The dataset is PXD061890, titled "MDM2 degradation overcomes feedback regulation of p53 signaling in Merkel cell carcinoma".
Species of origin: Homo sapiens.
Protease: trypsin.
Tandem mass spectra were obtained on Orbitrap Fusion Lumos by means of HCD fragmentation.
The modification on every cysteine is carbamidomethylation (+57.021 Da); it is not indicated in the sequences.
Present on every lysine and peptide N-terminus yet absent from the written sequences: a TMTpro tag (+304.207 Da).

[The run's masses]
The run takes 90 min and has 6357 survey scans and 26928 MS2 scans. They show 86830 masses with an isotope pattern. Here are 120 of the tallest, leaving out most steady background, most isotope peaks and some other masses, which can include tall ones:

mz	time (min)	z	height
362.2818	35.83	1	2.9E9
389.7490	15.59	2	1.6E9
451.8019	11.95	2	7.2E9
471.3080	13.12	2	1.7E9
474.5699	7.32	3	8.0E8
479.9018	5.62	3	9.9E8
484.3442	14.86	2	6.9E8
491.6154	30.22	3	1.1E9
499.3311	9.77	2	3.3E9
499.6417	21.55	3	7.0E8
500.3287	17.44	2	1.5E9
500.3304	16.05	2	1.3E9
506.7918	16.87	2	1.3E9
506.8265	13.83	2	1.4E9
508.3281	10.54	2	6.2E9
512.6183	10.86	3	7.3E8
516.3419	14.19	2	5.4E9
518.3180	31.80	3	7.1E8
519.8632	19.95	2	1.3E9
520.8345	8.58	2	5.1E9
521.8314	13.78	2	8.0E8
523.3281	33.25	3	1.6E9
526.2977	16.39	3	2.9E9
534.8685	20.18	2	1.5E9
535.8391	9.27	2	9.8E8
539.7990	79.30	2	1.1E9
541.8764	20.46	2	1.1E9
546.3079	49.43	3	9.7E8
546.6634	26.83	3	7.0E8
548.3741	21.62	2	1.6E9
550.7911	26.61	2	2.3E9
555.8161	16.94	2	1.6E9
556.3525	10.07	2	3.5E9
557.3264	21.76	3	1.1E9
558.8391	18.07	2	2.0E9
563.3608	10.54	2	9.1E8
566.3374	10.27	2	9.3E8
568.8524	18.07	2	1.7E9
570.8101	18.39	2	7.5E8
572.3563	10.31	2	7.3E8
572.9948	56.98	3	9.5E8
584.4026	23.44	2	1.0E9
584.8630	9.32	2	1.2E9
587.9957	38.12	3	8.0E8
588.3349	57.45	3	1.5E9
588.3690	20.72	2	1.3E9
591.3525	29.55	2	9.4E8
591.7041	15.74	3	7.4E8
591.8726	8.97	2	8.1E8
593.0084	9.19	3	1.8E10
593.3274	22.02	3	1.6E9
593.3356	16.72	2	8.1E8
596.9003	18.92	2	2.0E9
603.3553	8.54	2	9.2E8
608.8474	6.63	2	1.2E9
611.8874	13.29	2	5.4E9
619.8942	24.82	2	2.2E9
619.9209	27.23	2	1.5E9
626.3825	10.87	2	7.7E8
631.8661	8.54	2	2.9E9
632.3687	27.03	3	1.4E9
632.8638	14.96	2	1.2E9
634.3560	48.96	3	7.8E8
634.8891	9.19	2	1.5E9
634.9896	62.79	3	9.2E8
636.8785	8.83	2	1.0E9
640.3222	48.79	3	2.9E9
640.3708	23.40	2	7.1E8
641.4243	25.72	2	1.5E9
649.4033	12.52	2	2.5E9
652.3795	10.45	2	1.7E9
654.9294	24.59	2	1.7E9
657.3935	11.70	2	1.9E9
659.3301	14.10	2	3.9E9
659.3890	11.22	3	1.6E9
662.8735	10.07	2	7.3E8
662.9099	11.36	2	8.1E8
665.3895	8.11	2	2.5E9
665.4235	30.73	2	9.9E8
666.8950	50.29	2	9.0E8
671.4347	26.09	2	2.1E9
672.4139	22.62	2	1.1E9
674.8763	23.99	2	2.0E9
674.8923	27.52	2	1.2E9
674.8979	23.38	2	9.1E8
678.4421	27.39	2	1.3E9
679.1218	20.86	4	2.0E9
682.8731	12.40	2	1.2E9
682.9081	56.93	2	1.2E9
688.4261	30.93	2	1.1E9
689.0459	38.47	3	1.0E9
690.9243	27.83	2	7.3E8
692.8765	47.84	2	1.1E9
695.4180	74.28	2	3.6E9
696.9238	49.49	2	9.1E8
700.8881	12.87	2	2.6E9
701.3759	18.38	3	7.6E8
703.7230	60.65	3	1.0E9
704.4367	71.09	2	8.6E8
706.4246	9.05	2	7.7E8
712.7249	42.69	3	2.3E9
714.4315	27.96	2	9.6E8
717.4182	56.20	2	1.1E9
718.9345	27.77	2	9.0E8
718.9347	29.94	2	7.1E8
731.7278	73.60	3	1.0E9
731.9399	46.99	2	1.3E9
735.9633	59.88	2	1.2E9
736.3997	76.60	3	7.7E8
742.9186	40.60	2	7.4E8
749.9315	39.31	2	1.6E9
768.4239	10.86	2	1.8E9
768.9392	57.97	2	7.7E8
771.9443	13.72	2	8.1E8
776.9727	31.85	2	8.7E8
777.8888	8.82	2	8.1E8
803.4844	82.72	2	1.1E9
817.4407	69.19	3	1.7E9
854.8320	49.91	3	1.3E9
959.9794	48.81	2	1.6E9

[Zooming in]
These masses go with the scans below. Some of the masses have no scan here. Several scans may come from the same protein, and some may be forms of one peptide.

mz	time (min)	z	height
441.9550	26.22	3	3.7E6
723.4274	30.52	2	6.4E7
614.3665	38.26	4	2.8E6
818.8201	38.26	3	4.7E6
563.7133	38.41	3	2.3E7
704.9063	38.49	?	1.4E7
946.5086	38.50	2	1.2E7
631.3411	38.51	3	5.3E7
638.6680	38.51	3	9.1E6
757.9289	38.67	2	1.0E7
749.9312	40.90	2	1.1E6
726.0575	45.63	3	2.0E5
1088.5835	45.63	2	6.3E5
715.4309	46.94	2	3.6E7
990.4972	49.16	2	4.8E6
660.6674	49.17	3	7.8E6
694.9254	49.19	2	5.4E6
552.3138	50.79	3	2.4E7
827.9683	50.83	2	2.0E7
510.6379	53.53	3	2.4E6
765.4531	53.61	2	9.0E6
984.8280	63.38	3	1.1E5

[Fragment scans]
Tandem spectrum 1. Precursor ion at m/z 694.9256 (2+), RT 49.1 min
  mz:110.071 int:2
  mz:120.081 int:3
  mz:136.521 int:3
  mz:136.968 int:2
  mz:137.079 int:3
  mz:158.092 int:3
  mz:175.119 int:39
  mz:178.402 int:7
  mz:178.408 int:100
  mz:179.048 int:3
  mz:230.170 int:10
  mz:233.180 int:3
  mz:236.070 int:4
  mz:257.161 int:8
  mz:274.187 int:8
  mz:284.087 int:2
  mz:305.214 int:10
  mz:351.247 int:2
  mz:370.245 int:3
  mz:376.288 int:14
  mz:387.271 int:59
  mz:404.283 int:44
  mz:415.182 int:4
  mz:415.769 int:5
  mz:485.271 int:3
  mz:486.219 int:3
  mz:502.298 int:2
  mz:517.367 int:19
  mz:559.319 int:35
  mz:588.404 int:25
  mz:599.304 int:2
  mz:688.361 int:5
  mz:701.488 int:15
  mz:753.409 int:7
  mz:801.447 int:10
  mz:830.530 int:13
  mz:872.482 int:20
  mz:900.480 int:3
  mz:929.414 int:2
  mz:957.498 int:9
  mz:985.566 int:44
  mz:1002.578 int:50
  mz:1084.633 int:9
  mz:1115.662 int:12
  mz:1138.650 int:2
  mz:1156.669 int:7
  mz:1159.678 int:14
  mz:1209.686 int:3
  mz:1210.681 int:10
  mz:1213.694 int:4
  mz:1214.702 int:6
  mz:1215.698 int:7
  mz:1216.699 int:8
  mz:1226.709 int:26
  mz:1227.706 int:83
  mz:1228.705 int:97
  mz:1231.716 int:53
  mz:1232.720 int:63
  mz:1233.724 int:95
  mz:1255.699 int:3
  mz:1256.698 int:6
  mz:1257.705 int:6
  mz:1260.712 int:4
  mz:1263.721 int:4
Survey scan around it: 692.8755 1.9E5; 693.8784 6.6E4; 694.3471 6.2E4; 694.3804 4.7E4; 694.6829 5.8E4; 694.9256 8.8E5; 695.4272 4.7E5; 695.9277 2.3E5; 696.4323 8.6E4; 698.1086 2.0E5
Plausible peptides:
#1 VIALEGDIVR (99%)
Marked peaks:
158.09,y(1)-NH3
175.12,y(1)
257.16,y(2)-NH3
274.19,y(2)
305.21,intact tag
370.25,y(3)-NH3
376.29,a(1)
387.27,y(3)
404.28,b(1)
415.18,internal LEGD
485.27,y(4)-NH3
502.30,y(4)
517.37,b(2)
559.32,y(5)
588.40,b(3)
688.36,y(6)
701.49,b(4)
801.45,y(7)
830.53,b(5)
872.48,y(8)
985.57,y(9)
1002.58,b(7)
1115.66,b(8)

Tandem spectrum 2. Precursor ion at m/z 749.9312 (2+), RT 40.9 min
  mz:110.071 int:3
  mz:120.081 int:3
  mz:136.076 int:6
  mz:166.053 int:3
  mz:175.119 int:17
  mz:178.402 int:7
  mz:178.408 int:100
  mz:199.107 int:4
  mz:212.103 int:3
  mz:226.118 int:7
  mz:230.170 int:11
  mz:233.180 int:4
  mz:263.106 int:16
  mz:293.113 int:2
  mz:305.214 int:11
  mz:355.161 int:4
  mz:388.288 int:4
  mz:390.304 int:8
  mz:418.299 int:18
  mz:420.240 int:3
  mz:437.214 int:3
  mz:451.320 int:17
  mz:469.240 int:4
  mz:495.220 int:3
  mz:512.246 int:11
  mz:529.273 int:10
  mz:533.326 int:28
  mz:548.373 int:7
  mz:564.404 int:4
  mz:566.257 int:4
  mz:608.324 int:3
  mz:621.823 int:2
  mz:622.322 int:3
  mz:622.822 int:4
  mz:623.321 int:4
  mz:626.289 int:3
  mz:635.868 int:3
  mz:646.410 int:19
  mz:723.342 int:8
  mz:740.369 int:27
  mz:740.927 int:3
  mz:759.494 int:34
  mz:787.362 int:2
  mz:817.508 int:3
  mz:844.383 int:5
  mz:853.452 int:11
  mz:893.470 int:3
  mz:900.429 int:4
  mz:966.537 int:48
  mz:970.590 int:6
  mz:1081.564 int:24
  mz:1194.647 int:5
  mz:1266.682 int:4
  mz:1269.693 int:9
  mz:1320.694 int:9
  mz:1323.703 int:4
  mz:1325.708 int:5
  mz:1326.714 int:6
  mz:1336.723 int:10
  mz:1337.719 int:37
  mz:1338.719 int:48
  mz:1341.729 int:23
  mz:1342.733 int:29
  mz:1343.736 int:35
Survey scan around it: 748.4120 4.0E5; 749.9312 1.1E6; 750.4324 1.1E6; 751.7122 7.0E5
Plausible peptides:
#1 IDIIPNPQER (99%)
Marked peaks:
175.12,y(1)
305.21,intact tag
355.16,internal PQE
390.30,a(1)
418.30,b(1)
437.21,internal PNPQ
512.25,y(4)-NH3
529.27,y(4)
533.33,b(2)
566.26,internal PNPQE
626.29,y(5)-NH3
646.41,b(3)
723.34,y(6)-NH3
740.37,y(6)
740.93,precursor-H2O++
759.49,b(4)
853.45,y(7)
966.54,y(8)
970.59,b(6)
1081.56,y(9)

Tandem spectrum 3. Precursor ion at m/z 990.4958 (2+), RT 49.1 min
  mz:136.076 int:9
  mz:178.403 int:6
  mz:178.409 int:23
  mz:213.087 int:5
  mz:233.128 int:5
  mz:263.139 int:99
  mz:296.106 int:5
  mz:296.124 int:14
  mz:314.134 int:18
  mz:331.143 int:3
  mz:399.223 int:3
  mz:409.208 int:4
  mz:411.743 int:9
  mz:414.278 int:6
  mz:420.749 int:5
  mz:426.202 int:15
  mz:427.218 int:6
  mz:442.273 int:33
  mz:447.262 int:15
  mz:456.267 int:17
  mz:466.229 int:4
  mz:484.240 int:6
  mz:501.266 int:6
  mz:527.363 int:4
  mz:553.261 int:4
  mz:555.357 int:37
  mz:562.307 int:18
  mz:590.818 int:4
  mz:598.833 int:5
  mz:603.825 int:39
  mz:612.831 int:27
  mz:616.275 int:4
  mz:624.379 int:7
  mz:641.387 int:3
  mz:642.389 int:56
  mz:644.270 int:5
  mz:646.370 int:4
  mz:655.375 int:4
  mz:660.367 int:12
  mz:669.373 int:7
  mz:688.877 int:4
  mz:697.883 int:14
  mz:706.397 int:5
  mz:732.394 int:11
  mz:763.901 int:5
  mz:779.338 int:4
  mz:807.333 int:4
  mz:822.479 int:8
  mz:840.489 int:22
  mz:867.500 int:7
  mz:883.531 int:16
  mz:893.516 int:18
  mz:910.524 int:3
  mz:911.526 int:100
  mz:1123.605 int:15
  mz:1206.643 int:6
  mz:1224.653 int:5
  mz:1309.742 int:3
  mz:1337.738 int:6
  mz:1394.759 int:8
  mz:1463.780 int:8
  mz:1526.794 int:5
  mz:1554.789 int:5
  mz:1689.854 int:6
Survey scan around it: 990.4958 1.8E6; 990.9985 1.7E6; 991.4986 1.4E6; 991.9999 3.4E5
Plausible peptides:
#1 HISPTAPDTLGCYPF (99%)
Marked peaks:
136.08,imm. Y
213.09,internal PD
263.14,y(2)
296.12,internal PDT-H2O
314.13,internal PDT
331.14,internal LGC
399.22,internal ISPT
414.28,a(1)
426.20,y(3)
427.22,internal PDTL
442.27,b(1)
484.24,internal PDTLG
527.36,a(2)
555.36,b(2)
562.31,b(8)++
603.83,b(9)-H2O++
612.83,b(9)++
624.38,b(3)-H2O
642.39,b(3)
644.27,internal PDTLGC
660.37,b(10)-H2O++
669.37,b(10)++
688.88,b(11)-H2O++
697.88,b(11)++
822.48,b(5)-H2O
840.49,b(5)
883.53,a(6)
893.52,b(6)-H2O
911.53,b(6)
1123.61,b(8)
1206.64,b(9)-H2O
1224.65,b(9)
1309.74,a(10)
1337.74,b(10)
1394.76,b(11)
1526.79,a(12)
1554.79,b(12)

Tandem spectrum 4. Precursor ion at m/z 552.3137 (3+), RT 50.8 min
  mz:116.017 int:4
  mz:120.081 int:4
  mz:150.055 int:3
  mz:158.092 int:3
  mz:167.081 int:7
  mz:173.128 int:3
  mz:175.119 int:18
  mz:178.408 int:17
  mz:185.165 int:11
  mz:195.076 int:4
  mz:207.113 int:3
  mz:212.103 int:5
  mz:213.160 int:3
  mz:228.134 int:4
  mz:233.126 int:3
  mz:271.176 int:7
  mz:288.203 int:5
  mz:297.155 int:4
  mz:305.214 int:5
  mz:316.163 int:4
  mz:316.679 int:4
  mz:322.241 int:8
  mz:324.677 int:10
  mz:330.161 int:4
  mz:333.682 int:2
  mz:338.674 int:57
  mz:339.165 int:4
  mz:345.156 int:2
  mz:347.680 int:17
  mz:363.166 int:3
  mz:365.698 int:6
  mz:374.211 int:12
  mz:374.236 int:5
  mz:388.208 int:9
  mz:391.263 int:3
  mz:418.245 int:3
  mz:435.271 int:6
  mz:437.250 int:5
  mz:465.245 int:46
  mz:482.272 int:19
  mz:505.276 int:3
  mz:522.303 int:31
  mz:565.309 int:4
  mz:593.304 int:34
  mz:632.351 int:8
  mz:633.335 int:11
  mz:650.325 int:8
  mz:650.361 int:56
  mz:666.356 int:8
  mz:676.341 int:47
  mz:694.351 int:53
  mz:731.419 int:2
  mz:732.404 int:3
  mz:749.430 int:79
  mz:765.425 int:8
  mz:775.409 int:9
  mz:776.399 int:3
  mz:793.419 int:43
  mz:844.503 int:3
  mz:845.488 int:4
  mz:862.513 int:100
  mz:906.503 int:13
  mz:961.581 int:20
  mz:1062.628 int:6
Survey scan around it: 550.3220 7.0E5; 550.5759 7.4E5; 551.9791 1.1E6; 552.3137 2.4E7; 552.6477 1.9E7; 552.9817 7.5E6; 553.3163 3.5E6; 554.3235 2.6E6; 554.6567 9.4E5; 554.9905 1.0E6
Plausible peptides:
#1 CQTVIVQSFLR (99%)
Marked peaks:
120.08,imm. F
158.09,y(1)-NH3
175.12,y(1)
185.17,internal VI-CO
213.16,internal VI
228.13,internal VQ
271.18,y(2)-NH3
288.20,y(2)
305.21,intact tag
316.68,y(5)-H2O++
345.16,internal QSF-H2O
363.17,internal QSF
418.25,y(3)-NH3
435.27,y(3)
437.25,a(1)
465.25,b(1)
505.28,y(4)-NH3
522.30,y(4)
565.31,a(2)
593.30,b(2)
632.35,y(5)-H2O
633.34,y(5)-NH3
650.36,y(5)
666.36,a(3)
676.34,b(3)-H2O
694.35,b(3)
731.42,y(6)-H2O
732.40,y(6)-NH3
749.43,y(6)
765.43,a(4)
775.41,b(4)-H2O
776.40,b(4)-NH3
793.42,b(4)
844.50,y(7)-H2O
845.49,y(7)-NH3
862.51,y(7)
906.50,b(5)
961.58,y(8)
1062.63,y(9)

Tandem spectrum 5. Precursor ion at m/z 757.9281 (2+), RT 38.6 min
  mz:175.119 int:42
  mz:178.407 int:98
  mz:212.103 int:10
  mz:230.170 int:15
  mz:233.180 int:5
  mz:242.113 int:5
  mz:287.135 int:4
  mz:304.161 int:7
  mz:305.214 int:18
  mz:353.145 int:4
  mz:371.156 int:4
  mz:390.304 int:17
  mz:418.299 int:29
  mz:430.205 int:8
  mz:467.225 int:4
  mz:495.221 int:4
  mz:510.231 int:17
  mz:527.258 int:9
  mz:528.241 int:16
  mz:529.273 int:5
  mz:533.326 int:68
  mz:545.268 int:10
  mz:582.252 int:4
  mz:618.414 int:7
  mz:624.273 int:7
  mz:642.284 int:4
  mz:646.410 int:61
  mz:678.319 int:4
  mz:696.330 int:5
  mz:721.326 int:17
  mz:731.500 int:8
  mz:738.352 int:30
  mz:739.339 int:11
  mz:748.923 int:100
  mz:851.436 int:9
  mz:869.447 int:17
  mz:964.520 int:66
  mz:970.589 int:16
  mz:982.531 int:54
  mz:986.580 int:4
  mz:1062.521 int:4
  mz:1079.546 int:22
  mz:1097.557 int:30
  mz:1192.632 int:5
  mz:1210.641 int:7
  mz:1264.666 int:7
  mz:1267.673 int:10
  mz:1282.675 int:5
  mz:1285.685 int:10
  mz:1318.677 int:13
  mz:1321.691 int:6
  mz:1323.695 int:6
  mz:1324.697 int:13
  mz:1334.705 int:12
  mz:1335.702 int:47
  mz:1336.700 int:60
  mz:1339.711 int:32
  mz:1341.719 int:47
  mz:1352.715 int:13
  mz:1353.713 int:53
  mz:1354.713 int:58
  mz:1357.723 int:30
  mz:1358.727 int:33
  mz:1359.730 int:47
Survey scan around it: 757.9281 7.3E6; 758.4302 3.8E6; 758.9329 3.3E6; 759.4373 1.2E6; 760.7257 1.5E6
Against scan 2, this peptide measures about 15.99 Da heavier. Recurring here: scan 2's b(1), b(2), b(3), b(6) and y(1). Shifted by that mass: that scan's y(4) to 545.27, y(7) to 869.45, y(8) to 982.53, y(9) to 1097.56.
Plausible peptides:
#1 IDIIPNP[Oxidation]QER (70%)
Marked peaks:
175.12,y(1)
212.10,internal PN
242.11,internal P[Oxidation]Q
287.14,y(2)-NH3
304.16,y(2)
305.21,intact tag
353.15,internal P[Oxidation]QE-H2O
371.16,internal P[Oxidation]QE
390.30,a(1)
418.30,b(1)
527.26,y(4)-H2O
528.24,y(4)-NH3
533.33,b(2)
545.27,y(4)
582.25,internal PNP[Oxidation]QE
618.41,a(3)
642.28,y(5)-NH3
646.41,b(3)
738.35,y(6)-H2O
739.34,y(6)-NH3
748.92,precursor-H2O++
851.44,y(7)-H2O
869.45,y(7)
964.52,y(8)-H2O
970.59,b(6)
982.53,y(8)
1079.55,y(9)-H2O
1097.56,y(9)

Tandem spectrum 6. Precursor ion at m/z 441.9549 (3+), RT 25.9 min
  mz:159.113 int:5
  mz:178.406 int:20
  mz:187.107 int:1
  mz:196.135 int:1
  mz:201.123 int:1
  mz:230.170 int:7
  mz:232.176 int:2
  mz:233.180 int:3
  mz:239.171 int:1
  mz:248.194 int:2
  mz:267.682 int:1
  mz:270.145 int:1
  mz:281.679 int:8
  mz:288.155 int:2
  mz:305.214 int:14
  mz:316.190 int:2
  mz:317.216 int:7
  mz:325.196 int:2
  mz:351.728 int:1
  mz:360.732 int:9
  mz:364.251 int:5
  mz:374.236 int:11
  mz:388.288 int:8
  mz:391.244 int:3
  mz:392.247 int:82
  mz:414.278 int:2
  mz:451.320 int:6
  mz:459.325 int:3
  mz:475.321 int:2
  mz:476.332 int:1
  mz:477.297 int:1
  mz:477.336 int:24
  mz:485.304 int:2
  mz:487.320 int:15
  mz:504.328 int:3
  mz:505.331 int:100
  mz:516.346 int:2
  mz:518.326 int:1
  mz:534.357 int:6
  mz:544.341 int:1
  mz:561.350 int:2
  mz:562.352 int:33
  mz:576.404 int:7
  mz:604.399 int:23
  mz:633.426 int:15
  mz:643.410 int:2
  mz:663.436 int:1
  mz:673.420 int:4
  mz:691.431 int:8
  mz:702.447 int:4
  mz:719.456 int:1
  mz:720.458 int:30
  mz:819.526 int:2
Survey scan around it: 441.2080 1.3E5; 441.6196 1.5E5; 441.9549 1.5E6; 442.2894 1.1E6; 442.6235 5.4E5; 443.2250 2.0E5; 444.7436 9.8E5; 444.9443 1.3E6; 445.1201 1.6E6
Plausible peptides:
#1 SLVSVT[Dehydrated]K (90%)
Marked peaks:
159.11,internal VS-CO
187.11,internal VS
267.68,y(2)++
270.15,internal SVT[Dehydrated]
305.21,intact tag
317.22,y(3)++
351.73,y(4)-H2O++
360.73,y(4)++
364.25,a(1)
392.25,b(1)
451.32,y(1)
477.34,a(2)
487.32,b(2)-H2O
505.33,b(2)
516.35,y(2)-H2O
534.36,y(2)
576.40,a(3)
604.40,b(3)
633.43,y(3)
663.44,a(4)
673.42,b(4)-H2O
691.43,b(4)
702.45,y(4)-H2O
720.46,y(4)
819.53,y(5)

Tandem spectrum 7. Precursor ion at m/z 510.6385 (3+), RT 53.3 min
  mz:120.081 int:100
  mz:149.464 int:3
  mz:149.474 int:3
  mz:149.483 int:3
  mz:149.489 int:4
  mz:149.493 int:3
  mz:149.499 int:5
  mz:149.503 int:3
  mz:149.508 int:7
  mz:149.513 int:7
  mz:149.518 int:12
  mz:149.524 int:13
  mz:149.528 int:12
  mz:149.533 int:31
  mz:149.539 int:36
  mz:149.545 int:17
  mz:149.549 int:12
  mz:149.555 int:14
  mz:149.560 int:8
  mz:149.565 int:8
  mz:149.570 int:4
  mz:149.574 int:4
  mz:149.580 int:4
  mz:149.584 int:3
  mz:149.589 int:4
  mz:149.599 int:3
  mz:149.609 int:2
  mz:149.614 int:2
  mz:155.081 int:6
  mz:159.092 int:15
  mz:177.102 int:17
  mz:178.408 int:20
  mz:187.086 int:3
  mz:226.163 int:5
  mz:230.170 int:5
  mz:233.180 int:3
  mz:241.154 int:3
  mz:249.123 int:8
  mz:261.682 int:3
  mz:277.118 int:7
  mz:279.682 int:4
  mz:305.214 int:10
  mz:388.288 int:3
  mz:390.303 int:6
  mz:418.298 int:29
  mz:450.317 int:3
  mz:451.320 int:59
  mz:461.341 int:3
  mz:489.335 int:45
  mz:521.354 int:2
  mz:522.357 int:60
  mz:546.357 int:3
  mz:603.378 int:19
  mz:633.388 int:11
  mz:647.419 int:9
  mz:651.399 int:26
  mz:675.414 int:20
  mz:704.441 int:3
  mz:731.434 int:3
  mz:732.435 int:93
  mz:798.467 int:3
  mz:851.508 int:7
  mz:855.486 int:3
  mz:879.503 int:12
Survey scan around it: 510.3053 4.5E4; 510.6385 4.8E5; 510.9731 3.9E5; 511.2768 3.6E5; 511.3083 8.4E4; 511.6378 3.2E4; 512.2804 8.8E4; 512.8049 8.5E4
Plausible peptides:
#1 LAWGFEAK (99%)
Marked peaks:
120.08,imm. F
159.09,imm. W
226.16,y(1)++
249.12,internal FE-CO
261.68,y(2)++
277.12,internal FE
305.21,intact tag
390.30,a(1)
418.30,b(1)
451.32,y(1)
461.34,a(2)
489.34,b(2)
522.36,y(2)
633.39,y(3)-H2O
647.42,a(3)
651.40,y(3)
675.41,b(3)
704.44,a(4)
732.44,b(4)
798.47,y(4)
851.51,a(5)
855.49,y(5)
879.50,b(5)

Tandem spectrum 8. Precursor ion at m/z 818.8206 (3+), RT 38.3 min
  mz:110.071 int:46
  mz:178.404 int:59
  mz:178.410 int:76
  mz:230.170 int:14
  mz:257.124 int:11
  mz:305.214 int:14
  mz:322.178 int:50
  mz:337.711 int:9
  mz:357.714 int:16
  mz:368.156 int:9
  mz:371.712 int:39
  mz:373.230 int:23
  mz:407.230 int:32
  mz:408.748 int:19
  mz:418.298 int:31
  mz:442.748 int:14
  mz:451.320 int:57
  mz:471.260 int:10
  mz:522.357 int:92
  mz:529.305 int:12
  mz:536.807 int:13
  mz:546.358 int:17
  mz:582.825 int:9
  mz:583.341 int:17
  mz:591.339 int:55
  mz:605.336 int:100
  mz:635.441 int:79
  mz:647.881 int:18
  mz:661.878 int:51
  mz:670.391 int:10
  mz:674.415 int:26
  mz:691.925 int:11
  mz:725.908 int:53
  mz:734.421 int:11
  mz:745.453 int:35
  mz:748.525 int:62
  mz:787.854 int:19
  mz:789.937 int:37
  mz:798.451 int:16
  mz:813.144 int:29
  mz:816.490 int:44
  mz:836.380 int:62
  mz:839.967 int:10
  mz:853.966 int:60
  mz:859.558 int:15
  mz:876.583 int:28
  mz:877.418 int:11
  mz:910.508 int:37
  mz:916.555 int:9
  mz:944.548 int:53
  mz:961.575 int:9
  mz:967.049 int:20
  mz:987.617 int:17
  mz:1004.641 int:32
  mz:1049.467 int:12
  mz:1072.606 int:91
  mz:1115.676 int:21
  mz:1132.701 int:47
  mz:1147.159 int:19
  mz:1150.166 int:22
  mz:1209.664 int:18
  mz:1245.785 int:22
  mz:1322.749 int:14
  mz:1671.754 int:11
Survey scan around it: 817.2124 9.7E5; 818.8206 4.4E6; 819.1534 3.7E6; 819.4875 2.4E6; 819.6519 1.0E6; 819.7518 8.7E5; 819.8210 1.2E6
Plausible peptides:
#1 LQQAAQQHIQQQLLAK (99%)
Marked peaks:
110.07,imm. H
257.12,internal QQ
305.21,intact tag
418.30,b(1)
451.32,y(1)
522.36,y(2)
546.36,b(2)
605.34,b(8)++
635.44,y(3)
661.88,b(9)++
674.42,b(3)
691.93,y(9)++
725.91,b(10)++
745.45,b(4)
748.53,y(4)
789.94,b(11)++
813.14,precursor-NH3+++
816.49,b(5)
853.97,b(12)++
859.56,y(5)-NH3
876.58,y(5)
910.51,b(13)++
916.56,a(6)
944.55,b(6)
967.05,b(14)++
987.62,y(6)-NH3
1004.64,y(6)
1072.61,b(7)
1115.68,y(7)-NH3
1132.70,y(7)
1209.66,b(8)
1245.79,y(8)
1322.75,b(9)

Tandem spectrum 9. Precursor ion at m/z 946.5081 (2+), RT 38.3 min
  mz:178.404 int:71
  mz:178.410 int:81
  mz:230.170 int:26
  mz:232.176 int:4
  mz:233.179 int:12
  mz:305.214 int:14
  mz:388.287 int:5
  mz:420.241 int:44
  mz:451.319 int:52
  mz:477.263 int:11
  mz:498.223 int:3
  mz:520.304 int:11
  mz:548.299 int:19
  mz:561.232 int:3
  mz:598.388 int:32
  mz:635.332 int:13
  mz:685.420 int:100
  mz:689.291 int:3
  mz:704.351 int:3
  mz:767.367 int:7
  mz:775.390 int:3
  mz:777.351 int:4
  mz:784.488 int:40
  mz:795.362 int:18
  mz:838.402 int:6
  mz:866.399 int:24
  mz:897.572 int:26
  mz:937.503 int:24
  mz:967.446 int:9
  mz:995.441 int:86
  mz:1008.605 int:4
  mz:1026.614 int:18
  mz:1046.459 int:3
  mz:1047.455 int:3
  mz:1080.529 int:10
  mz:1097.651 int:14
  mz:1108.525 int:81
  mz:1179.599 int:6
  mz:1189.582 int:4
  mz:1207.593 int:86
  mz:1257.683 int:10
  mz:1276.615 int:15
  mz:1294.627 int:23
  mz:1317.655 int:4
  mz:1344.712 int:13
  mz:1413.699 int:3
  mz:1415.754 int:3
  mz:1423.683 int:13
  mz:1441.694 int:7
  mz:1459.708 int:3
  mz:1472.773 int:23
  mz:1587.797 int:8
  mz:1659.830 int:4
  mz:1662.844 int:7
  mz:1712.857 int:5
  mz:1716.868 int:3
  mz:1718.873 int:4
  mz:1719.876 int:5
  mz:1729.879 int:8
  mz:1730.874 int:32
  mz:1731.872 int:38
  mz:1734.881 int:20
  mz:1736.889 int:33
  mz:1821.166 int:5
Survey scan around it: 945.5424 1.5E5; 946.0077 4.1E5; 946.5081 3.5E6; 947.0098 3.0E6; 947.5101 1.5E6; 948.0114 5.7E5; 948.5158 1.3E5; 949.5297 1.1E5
Plausible peptides:
#1 DGASCAELVSFK (99%)
Marked peaks:
305.21,intact tag
420.24,b(1)
451.32,y(1)
477.26,b(2)
520.30,a(3)
548.30,b(3)
598.39,y(2)
635.33,b(4)
685.42,y(3)
767.37,a(5)
777.35,b(5)-H2O
784.49,y(4)
795.36,b(5)
838.40,a(6)
866.40,b(6)
897.57,y(5)
937.50,precursor-H2O++
967.45,a(7)
995.44,b(7)
1008.61,y(6)-H2O
1026.61,y(6)
1080.53,a(8)
1097.65,y(7)
1108.53,b(8)
1179.60,a(9)
1189.58,b(9)-H2O
1207.59,b(9)
1257.68,y(8)
1276.62,b(10)-H2O
1294.63,b(10)
1344.71,y(9)
1413.70,a(11)
1415.75,y(10)
1423.68,b(11)-H2O
1441.69,b(11)
1472.77,y(11)

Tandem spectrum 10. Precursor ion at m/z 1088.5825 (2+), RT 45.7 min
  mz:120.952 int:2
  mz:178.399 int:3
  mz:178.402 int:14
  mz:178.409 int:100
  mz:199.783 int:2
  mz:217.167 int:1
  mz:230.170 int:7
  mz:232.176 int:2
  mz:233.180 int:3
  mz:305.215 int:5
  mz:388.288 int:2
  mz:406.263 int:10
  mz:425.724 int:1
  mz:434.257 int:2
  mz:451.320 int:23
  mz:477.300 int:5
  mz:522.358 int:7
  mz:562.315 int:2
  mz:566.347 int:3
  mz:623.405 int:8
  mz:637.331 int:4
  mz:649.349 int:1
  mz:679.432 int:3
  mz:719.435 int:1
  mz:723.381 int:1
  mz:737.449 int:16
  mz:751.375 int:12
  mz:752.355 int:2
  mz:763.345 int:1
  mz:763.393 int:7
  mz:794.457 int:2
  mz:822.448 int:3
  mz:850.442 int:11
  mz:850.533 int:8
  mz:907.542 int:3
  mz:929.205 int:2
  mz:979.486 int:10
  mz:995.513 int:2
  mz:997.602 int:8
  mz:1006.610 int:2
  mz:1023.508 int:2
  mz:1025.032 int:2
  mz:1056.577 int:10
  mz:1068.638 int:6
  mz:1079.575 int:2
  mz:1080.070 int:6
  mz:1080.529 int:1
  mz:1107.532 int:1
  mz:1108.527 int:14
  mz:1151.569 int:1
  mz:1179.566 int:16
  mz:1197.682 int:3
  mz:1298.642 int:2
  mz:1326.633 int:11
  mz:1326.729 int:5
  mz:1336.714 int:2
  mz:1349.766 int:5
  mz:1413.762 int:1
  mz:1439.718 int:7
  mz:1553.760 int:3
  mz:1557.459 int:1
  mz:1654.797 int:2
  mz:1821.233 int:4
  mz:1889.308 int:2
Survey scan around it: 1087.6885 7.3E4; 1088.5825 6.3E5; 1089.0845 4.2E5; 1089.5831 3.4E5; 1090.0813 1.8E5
Plausible peptides:
#1 TACNVEEAFINTAK (99%)
Marked peaks:
305.22,intact tag
406.26,b(1)
451.32,y(1)
477.30,b(2)
522.36,y(2)
623.41,y(3)
637.33,b(3)
719.44,y(4)-H2O
723.38,a(4)
737.45,y(4)
751.38,b(4)
822.45,a(5)
850.44,b(5)
850.53,y(5)
979.49,b(6)
997.60,y(6)
1068.64,y(7)
1079.58,precursor-H2O++
1080.07,precursor-NH3++
1080.53,a(7)
1108.53,b(7)
1151.57,a(8)
1179.57,b(8)
1197.68,y(8)
1298.64,a(9)
1326.63,b(9)
1326.73,y(9)
1439.72,b(10)
1553.76,b(11)
1654.80,b(12)

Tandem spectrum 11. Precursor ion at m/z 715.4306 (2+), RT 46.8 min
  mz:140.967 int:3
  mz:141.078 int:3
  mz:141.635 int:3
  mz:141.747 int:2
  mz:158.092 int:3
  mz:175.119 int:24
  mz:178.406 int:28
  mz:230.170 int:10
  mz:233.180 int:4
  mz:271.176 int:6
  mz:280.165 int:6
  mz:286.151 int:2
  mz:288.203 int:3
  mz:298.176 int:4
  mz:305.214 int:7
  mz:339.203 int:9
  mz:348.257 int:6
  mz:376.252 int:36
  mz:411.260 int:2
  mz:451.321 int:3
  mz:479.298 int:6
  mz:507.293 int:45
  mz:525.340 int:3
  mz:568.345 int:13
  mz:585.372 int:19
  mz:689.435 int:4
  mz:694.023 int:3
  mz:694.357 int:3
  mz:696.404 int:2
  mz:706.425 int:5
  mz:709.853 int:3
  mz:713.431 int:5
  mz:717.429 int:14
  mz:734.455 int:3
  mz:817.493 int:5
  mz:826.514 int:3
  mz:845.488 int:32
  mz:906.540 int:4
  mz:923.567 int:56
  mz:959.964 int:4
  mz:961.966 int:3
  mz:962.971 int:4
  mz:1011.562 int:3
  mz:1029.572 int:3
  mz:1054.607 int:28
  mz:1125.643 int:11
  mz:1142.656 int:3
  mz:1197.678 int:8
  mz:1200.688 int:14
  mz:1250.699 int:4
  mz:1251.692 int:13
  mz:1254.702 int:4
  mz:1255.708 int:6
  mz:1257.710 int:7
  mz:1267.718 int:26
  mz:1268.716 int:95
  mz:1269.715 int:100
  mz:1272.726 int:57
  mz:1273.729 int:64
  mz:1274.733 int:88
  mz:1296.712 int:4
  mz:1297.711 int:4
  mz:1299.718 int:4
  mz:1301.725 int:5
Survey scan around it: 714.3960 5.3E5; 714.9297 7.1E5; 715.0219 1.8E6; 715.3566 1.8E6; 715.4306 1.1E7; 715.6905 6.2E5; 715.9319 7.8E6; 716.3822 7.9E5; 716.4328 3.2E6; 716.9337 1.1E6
Plausible peptides:
#1 AMPLQPSILR (99%)
Marked peaks:
158.09,y(1)-NH3
175.12,y(1)
271.18,y(2)-NH3
280.17,internal PSI-H2O
288.20,y(2)
298.18,internal PSI
305.21,intact tag
339.20,internal PLQ
348.26,a(1)
376.25,b(1)
411.26,internal PSIL
479.30,a(2)
507.29,b(2)
568.35,y(5)-NH3
585.37,y(5)
689.44,a(4)
696.40,y(6)-NH3
706.43,precursor-H2O++
713.43,y(6)
717.43,b(4)
817.49,a(5)
826.51,y(7)
845.49,b(5)
906.54,y(8)-NH3
923.57,y(8)
1011.56,b(7)-H2O
1029.57,b(7)
1054.61,y(9)
1142.66,b(8)

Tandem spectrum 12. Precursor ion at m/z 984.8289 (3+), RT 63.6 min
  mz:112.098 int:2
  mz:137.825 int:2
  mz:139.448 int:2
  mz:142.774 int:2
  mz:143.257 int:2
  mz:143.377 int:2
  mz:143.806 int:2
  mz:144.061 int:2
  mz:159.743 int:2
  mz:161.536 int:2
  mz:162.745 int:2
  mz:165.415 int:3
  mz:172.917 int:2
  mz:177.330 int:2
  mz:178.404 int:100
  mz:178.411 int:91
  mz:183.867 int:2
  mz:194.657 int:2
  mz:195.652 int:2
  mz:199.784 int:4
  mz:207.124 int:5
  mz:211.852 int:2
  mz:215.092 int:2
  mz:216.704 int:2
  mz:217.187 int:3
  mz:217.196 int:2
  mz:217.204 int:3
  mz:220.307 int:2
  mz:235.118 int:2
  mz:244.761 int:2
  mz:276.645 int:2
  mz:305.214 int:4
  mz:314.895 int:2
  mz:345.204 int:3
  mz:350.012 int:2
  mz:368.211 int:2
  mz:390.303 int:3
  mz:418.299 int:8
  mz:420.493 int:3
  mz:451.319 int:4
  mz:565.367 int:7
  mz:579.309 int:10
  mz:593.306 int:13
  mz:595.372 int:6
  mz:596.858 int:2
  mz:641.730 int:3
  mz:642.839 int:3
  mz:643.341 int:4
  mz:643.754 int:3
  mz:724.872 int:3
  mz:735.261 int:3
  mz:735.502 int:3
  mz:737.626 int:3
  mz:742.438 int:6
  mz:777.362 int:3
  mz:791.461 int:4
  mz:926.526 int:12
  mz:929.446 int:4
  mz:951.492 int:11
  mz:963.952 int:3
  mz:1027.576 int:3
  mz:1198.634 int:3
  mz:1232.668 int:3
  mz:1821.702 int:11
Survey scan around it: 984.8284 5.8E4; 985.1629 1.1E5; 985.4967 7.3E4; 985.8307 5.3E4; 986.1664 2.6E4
Plausible peptides:
#1 IFPECPHVYFCGNTPSFGSK (99%)
Marked peaks:
305.21,intact tag
390.30,a(1)
418.30,b(1)
451.32,y(1)
565.37,b(2)
593.31,b(7)++
595.37,y(3)
642.84,b(8)++
643.34,b(8)++ isotope
742.44,y(4)
791.46,b(4)
926.53,y(6)
951.49,b(5)
1027.58,y(7)
1198.63,y(9)

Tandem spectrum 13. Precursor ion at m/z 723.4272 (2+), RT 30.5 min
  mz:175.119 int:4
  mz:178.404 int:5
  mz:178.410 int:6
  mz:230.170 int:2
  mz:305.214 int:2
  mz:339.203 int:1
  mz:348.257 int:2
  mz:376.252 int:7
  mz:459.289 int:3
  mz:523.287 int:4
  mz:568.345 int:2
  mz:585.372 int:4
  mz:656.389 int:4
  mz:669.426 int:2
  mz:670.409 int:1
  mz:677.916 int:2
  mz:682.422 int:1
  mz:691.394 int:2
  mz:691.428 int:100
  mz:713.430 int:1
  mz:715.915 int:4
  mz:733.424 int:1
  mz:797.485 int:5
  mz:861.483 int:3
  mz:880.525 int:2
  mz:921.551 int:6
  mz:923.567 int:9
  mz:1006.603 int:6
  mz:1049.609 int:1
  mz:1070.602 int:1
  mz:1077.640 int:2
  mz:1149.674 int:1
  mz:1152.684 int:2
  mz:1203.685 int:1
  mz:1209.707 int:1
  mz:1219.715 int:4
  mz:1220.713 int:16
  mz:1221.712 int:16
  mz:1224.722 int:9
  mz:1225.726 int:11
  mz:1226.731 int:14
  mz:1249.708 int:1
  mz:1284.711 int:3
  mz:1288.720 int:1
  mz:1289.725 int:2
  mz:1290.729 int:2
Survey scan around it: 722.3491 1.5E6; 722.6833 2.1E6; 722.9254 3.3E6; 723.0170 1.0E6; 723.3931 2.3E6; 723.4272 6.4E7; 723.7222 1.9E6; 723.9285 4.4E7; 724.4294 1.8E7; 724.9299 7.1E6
Relative to scan 11, this peptide measures about 15.99 Da heavier. Shared peaks include scan 11's b(1), y(1), y(5), y(6) and y(8). Shifted by that mass: that scan's b(2) to 523.29, b(4) to 733.42, b(5) to 861.48, y(9) to 1070.60.
Plausible peptides:
#1 AM[Oxidation]PLQPSILR (90%)
Marked peaks:
175.12,y(1)
305.21,intact tag
348.26,a(1)
376.25,b(1)
459.29,b(2)-CH4SO
523.29,b(2)
568.35,y(5)-NH3
585.37,y(5)
669.43,b(4)-CH4SO
691.43,precursor-CH4SO++
713.43,y(6)
733.42,b(4)
797.49,b(5)-CH4SO
861.48,b(5)
923.57,y(8)
1006.60,y(9)-CH4SO
1070.60,y(9)

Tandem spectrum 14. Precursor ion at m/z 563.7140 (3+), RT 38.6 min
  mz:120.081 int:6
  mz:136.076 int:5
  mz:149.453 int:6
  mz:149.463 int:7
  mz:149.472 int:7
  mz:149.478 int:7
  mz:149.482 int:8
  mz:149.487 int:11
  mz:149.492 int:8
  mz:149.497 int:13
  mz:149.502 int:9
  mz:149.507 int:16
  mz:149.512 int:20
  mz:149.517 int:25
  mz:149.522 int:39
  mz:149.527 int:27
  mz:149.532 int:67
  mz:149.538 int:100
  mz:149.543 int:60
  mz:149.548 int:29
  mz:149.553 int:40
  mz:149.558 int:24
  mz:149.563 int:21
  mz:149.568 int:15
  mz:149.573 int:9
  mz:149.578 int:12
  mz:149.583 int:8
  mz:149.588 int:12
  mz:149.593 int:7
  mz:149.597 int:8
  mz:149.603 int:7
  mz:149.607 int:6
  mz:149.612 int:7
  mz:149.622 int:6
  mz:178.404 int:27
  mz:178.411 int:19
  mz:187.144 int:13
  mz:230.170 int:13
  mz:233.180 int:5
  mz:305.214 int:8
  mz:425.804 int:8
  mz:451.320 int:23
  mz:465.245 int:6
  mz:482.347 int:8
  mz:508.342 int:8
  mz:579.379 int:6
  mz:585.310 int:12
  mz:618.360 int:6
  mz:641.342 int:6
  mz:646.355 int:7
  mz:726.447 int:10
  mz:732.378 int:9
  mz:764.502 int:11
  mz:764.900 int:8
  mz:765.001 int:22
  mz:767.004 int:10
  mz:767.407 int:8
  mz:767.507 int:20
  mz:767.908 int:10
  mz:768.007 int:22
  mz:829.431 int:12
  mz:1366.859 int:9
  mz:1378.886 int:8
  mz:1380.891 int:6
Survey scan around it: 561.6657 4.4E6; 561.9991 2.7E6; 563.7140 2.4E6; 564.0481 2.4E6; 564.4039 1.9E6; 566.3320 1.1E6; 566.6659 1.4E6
Plausible peptides:
#1 KIIGAFK (80%)
Marked peaks:
120.08,imm. F
305.21,intact tag
425.80,b(2)++
451.32,y(1)
482.35,b(3)++
726.45,y(4)

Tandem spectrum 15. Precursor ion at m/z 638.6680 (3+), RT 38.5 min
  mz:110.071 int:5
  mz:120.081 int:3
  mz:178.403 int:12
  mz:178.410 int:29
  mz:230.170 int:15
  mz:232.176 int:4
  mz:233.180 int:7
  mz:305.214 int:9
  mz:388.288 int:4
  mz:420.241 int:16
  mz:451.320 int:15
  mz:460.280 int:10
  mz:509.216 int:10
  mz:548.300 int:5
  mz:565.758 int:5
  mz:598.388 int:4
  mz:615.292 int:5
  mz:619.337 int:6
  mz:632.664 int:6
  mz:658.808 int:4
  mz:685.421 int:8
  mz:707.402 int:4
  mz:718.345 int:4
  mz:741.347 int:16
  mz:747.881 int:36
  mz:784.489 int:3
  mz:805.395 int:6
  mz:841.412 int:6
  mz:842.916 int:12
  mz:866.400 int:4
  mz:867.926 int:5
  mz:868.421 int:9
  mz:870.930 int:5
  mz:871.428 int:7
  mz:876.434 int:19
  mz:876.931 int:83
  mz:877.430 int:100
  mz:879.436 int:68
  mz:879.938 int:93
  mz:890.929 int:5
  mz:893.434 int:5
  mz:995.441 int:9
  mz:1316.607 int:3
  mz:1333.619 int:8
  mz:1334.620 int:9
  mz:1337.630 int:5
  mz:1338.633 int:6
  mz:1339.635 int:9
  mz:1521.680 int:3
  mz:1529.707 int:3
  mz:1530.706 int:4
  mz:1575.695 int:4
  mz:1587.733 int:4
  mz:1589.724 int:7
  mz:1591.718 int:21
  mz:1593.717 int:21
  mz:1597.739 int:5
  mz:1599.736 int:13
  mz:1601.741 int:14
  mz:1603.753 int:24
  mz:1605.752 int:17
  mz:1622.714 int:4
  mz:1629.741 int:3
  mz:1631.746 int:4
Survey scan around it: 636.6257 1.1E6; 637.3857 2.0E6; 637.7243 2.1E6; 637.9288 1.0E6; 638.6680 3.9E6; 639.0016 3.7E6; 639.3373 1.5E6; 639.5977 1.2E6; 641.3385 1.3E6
Plausible peptides: no confident match

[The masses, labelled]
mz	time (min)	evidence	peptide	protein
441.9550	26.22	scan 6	SLVSVT[Dehydrated]K	HSP90AB1 (or a close relative)
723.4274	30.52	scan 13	AM[Oxidation]PLQPSILR	POLD2
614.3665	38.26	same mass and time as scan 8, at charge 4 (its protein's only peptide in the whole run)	LQQAAQQHIQQQLLAK	GPATCH8 (rests on one peptide)
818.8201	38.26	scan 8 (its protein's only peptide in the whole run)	LQQAAQQHIQQQLLAK	GPATCH8 (rests on one peptide)
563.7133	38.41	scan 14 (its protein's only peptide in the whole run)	KIIGAFK (uncertain)	DNAH1, if the peptide is right (rests on one peptide)
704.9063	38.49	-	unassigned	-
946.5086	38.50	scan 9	DGASCAELVSFK	PCID2
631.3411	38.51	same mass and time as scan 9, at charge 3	DGASCAELVSFK	PCID2
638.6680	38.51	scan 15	unassigned	-
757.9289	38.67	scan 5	IDIIPNP[Oxidation]QER (uncertain)	HSP90AB1 (or a close relative), if the peptide is right
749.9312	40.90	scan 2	IDIIPNPQER	HSP90AB1 (or a close relative)
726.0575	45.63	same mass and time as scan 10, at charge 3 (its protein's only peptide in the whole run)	TACNVEEAFINTAK	RAB2B (rests on one peptide)
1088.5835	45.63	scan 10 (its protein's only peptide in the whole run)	TACNVEEAFINTAK	RAB2B (rests on one peptide)
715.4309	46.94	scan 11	AMPLQPSILR	POLD2
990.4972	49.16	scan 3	HISPTAPDTLGCYPF	POLD2
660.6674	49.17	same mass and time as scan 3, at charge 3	HISPTAPDTLGCYPF	POLD2
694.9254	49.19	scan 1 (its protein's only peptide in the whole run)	VIALEGDIVR	IMMP2L (rests on one peptide)
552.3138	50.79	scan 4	CQTVIVQSFLR	PCID2
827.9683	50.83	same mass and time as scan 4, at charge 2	CQTVIVQSFLR	PCID2
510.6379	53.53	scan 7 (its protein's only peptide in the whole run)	LAWGFEAK	FAM204A (rests on one peptide)
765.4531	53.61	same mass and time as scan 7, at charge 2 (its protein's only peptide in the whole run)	LAWGFEAK	FAM204A (rests on one peptide)
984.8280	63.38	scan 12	IFPECPHVYFCGNTPSFGSK	POLD2

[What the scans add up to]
- Scans 2 and 6: 2 peptides of Heat shock protein HSP 90-beta (HSP90AB1, P08238). These scans cover residues 73-82 and 532-538 of its 724 residues. Each could also come from a close relative. Scan 5 may belong here too.
- Scans 3, 11, 12 and 13: 3 peptides of DNA polymerase delta subunit 2 (POLD2, P49005). These scans cover residues 100-109, 373-387 and 394-413 of its 469 residues.
- Scans 4 and 9: 2 peptides of PCI domain-containing protein 2 (PCID2, Q5JVF3). These scans cover residues 21-32 and 83-93 of its 399 residues.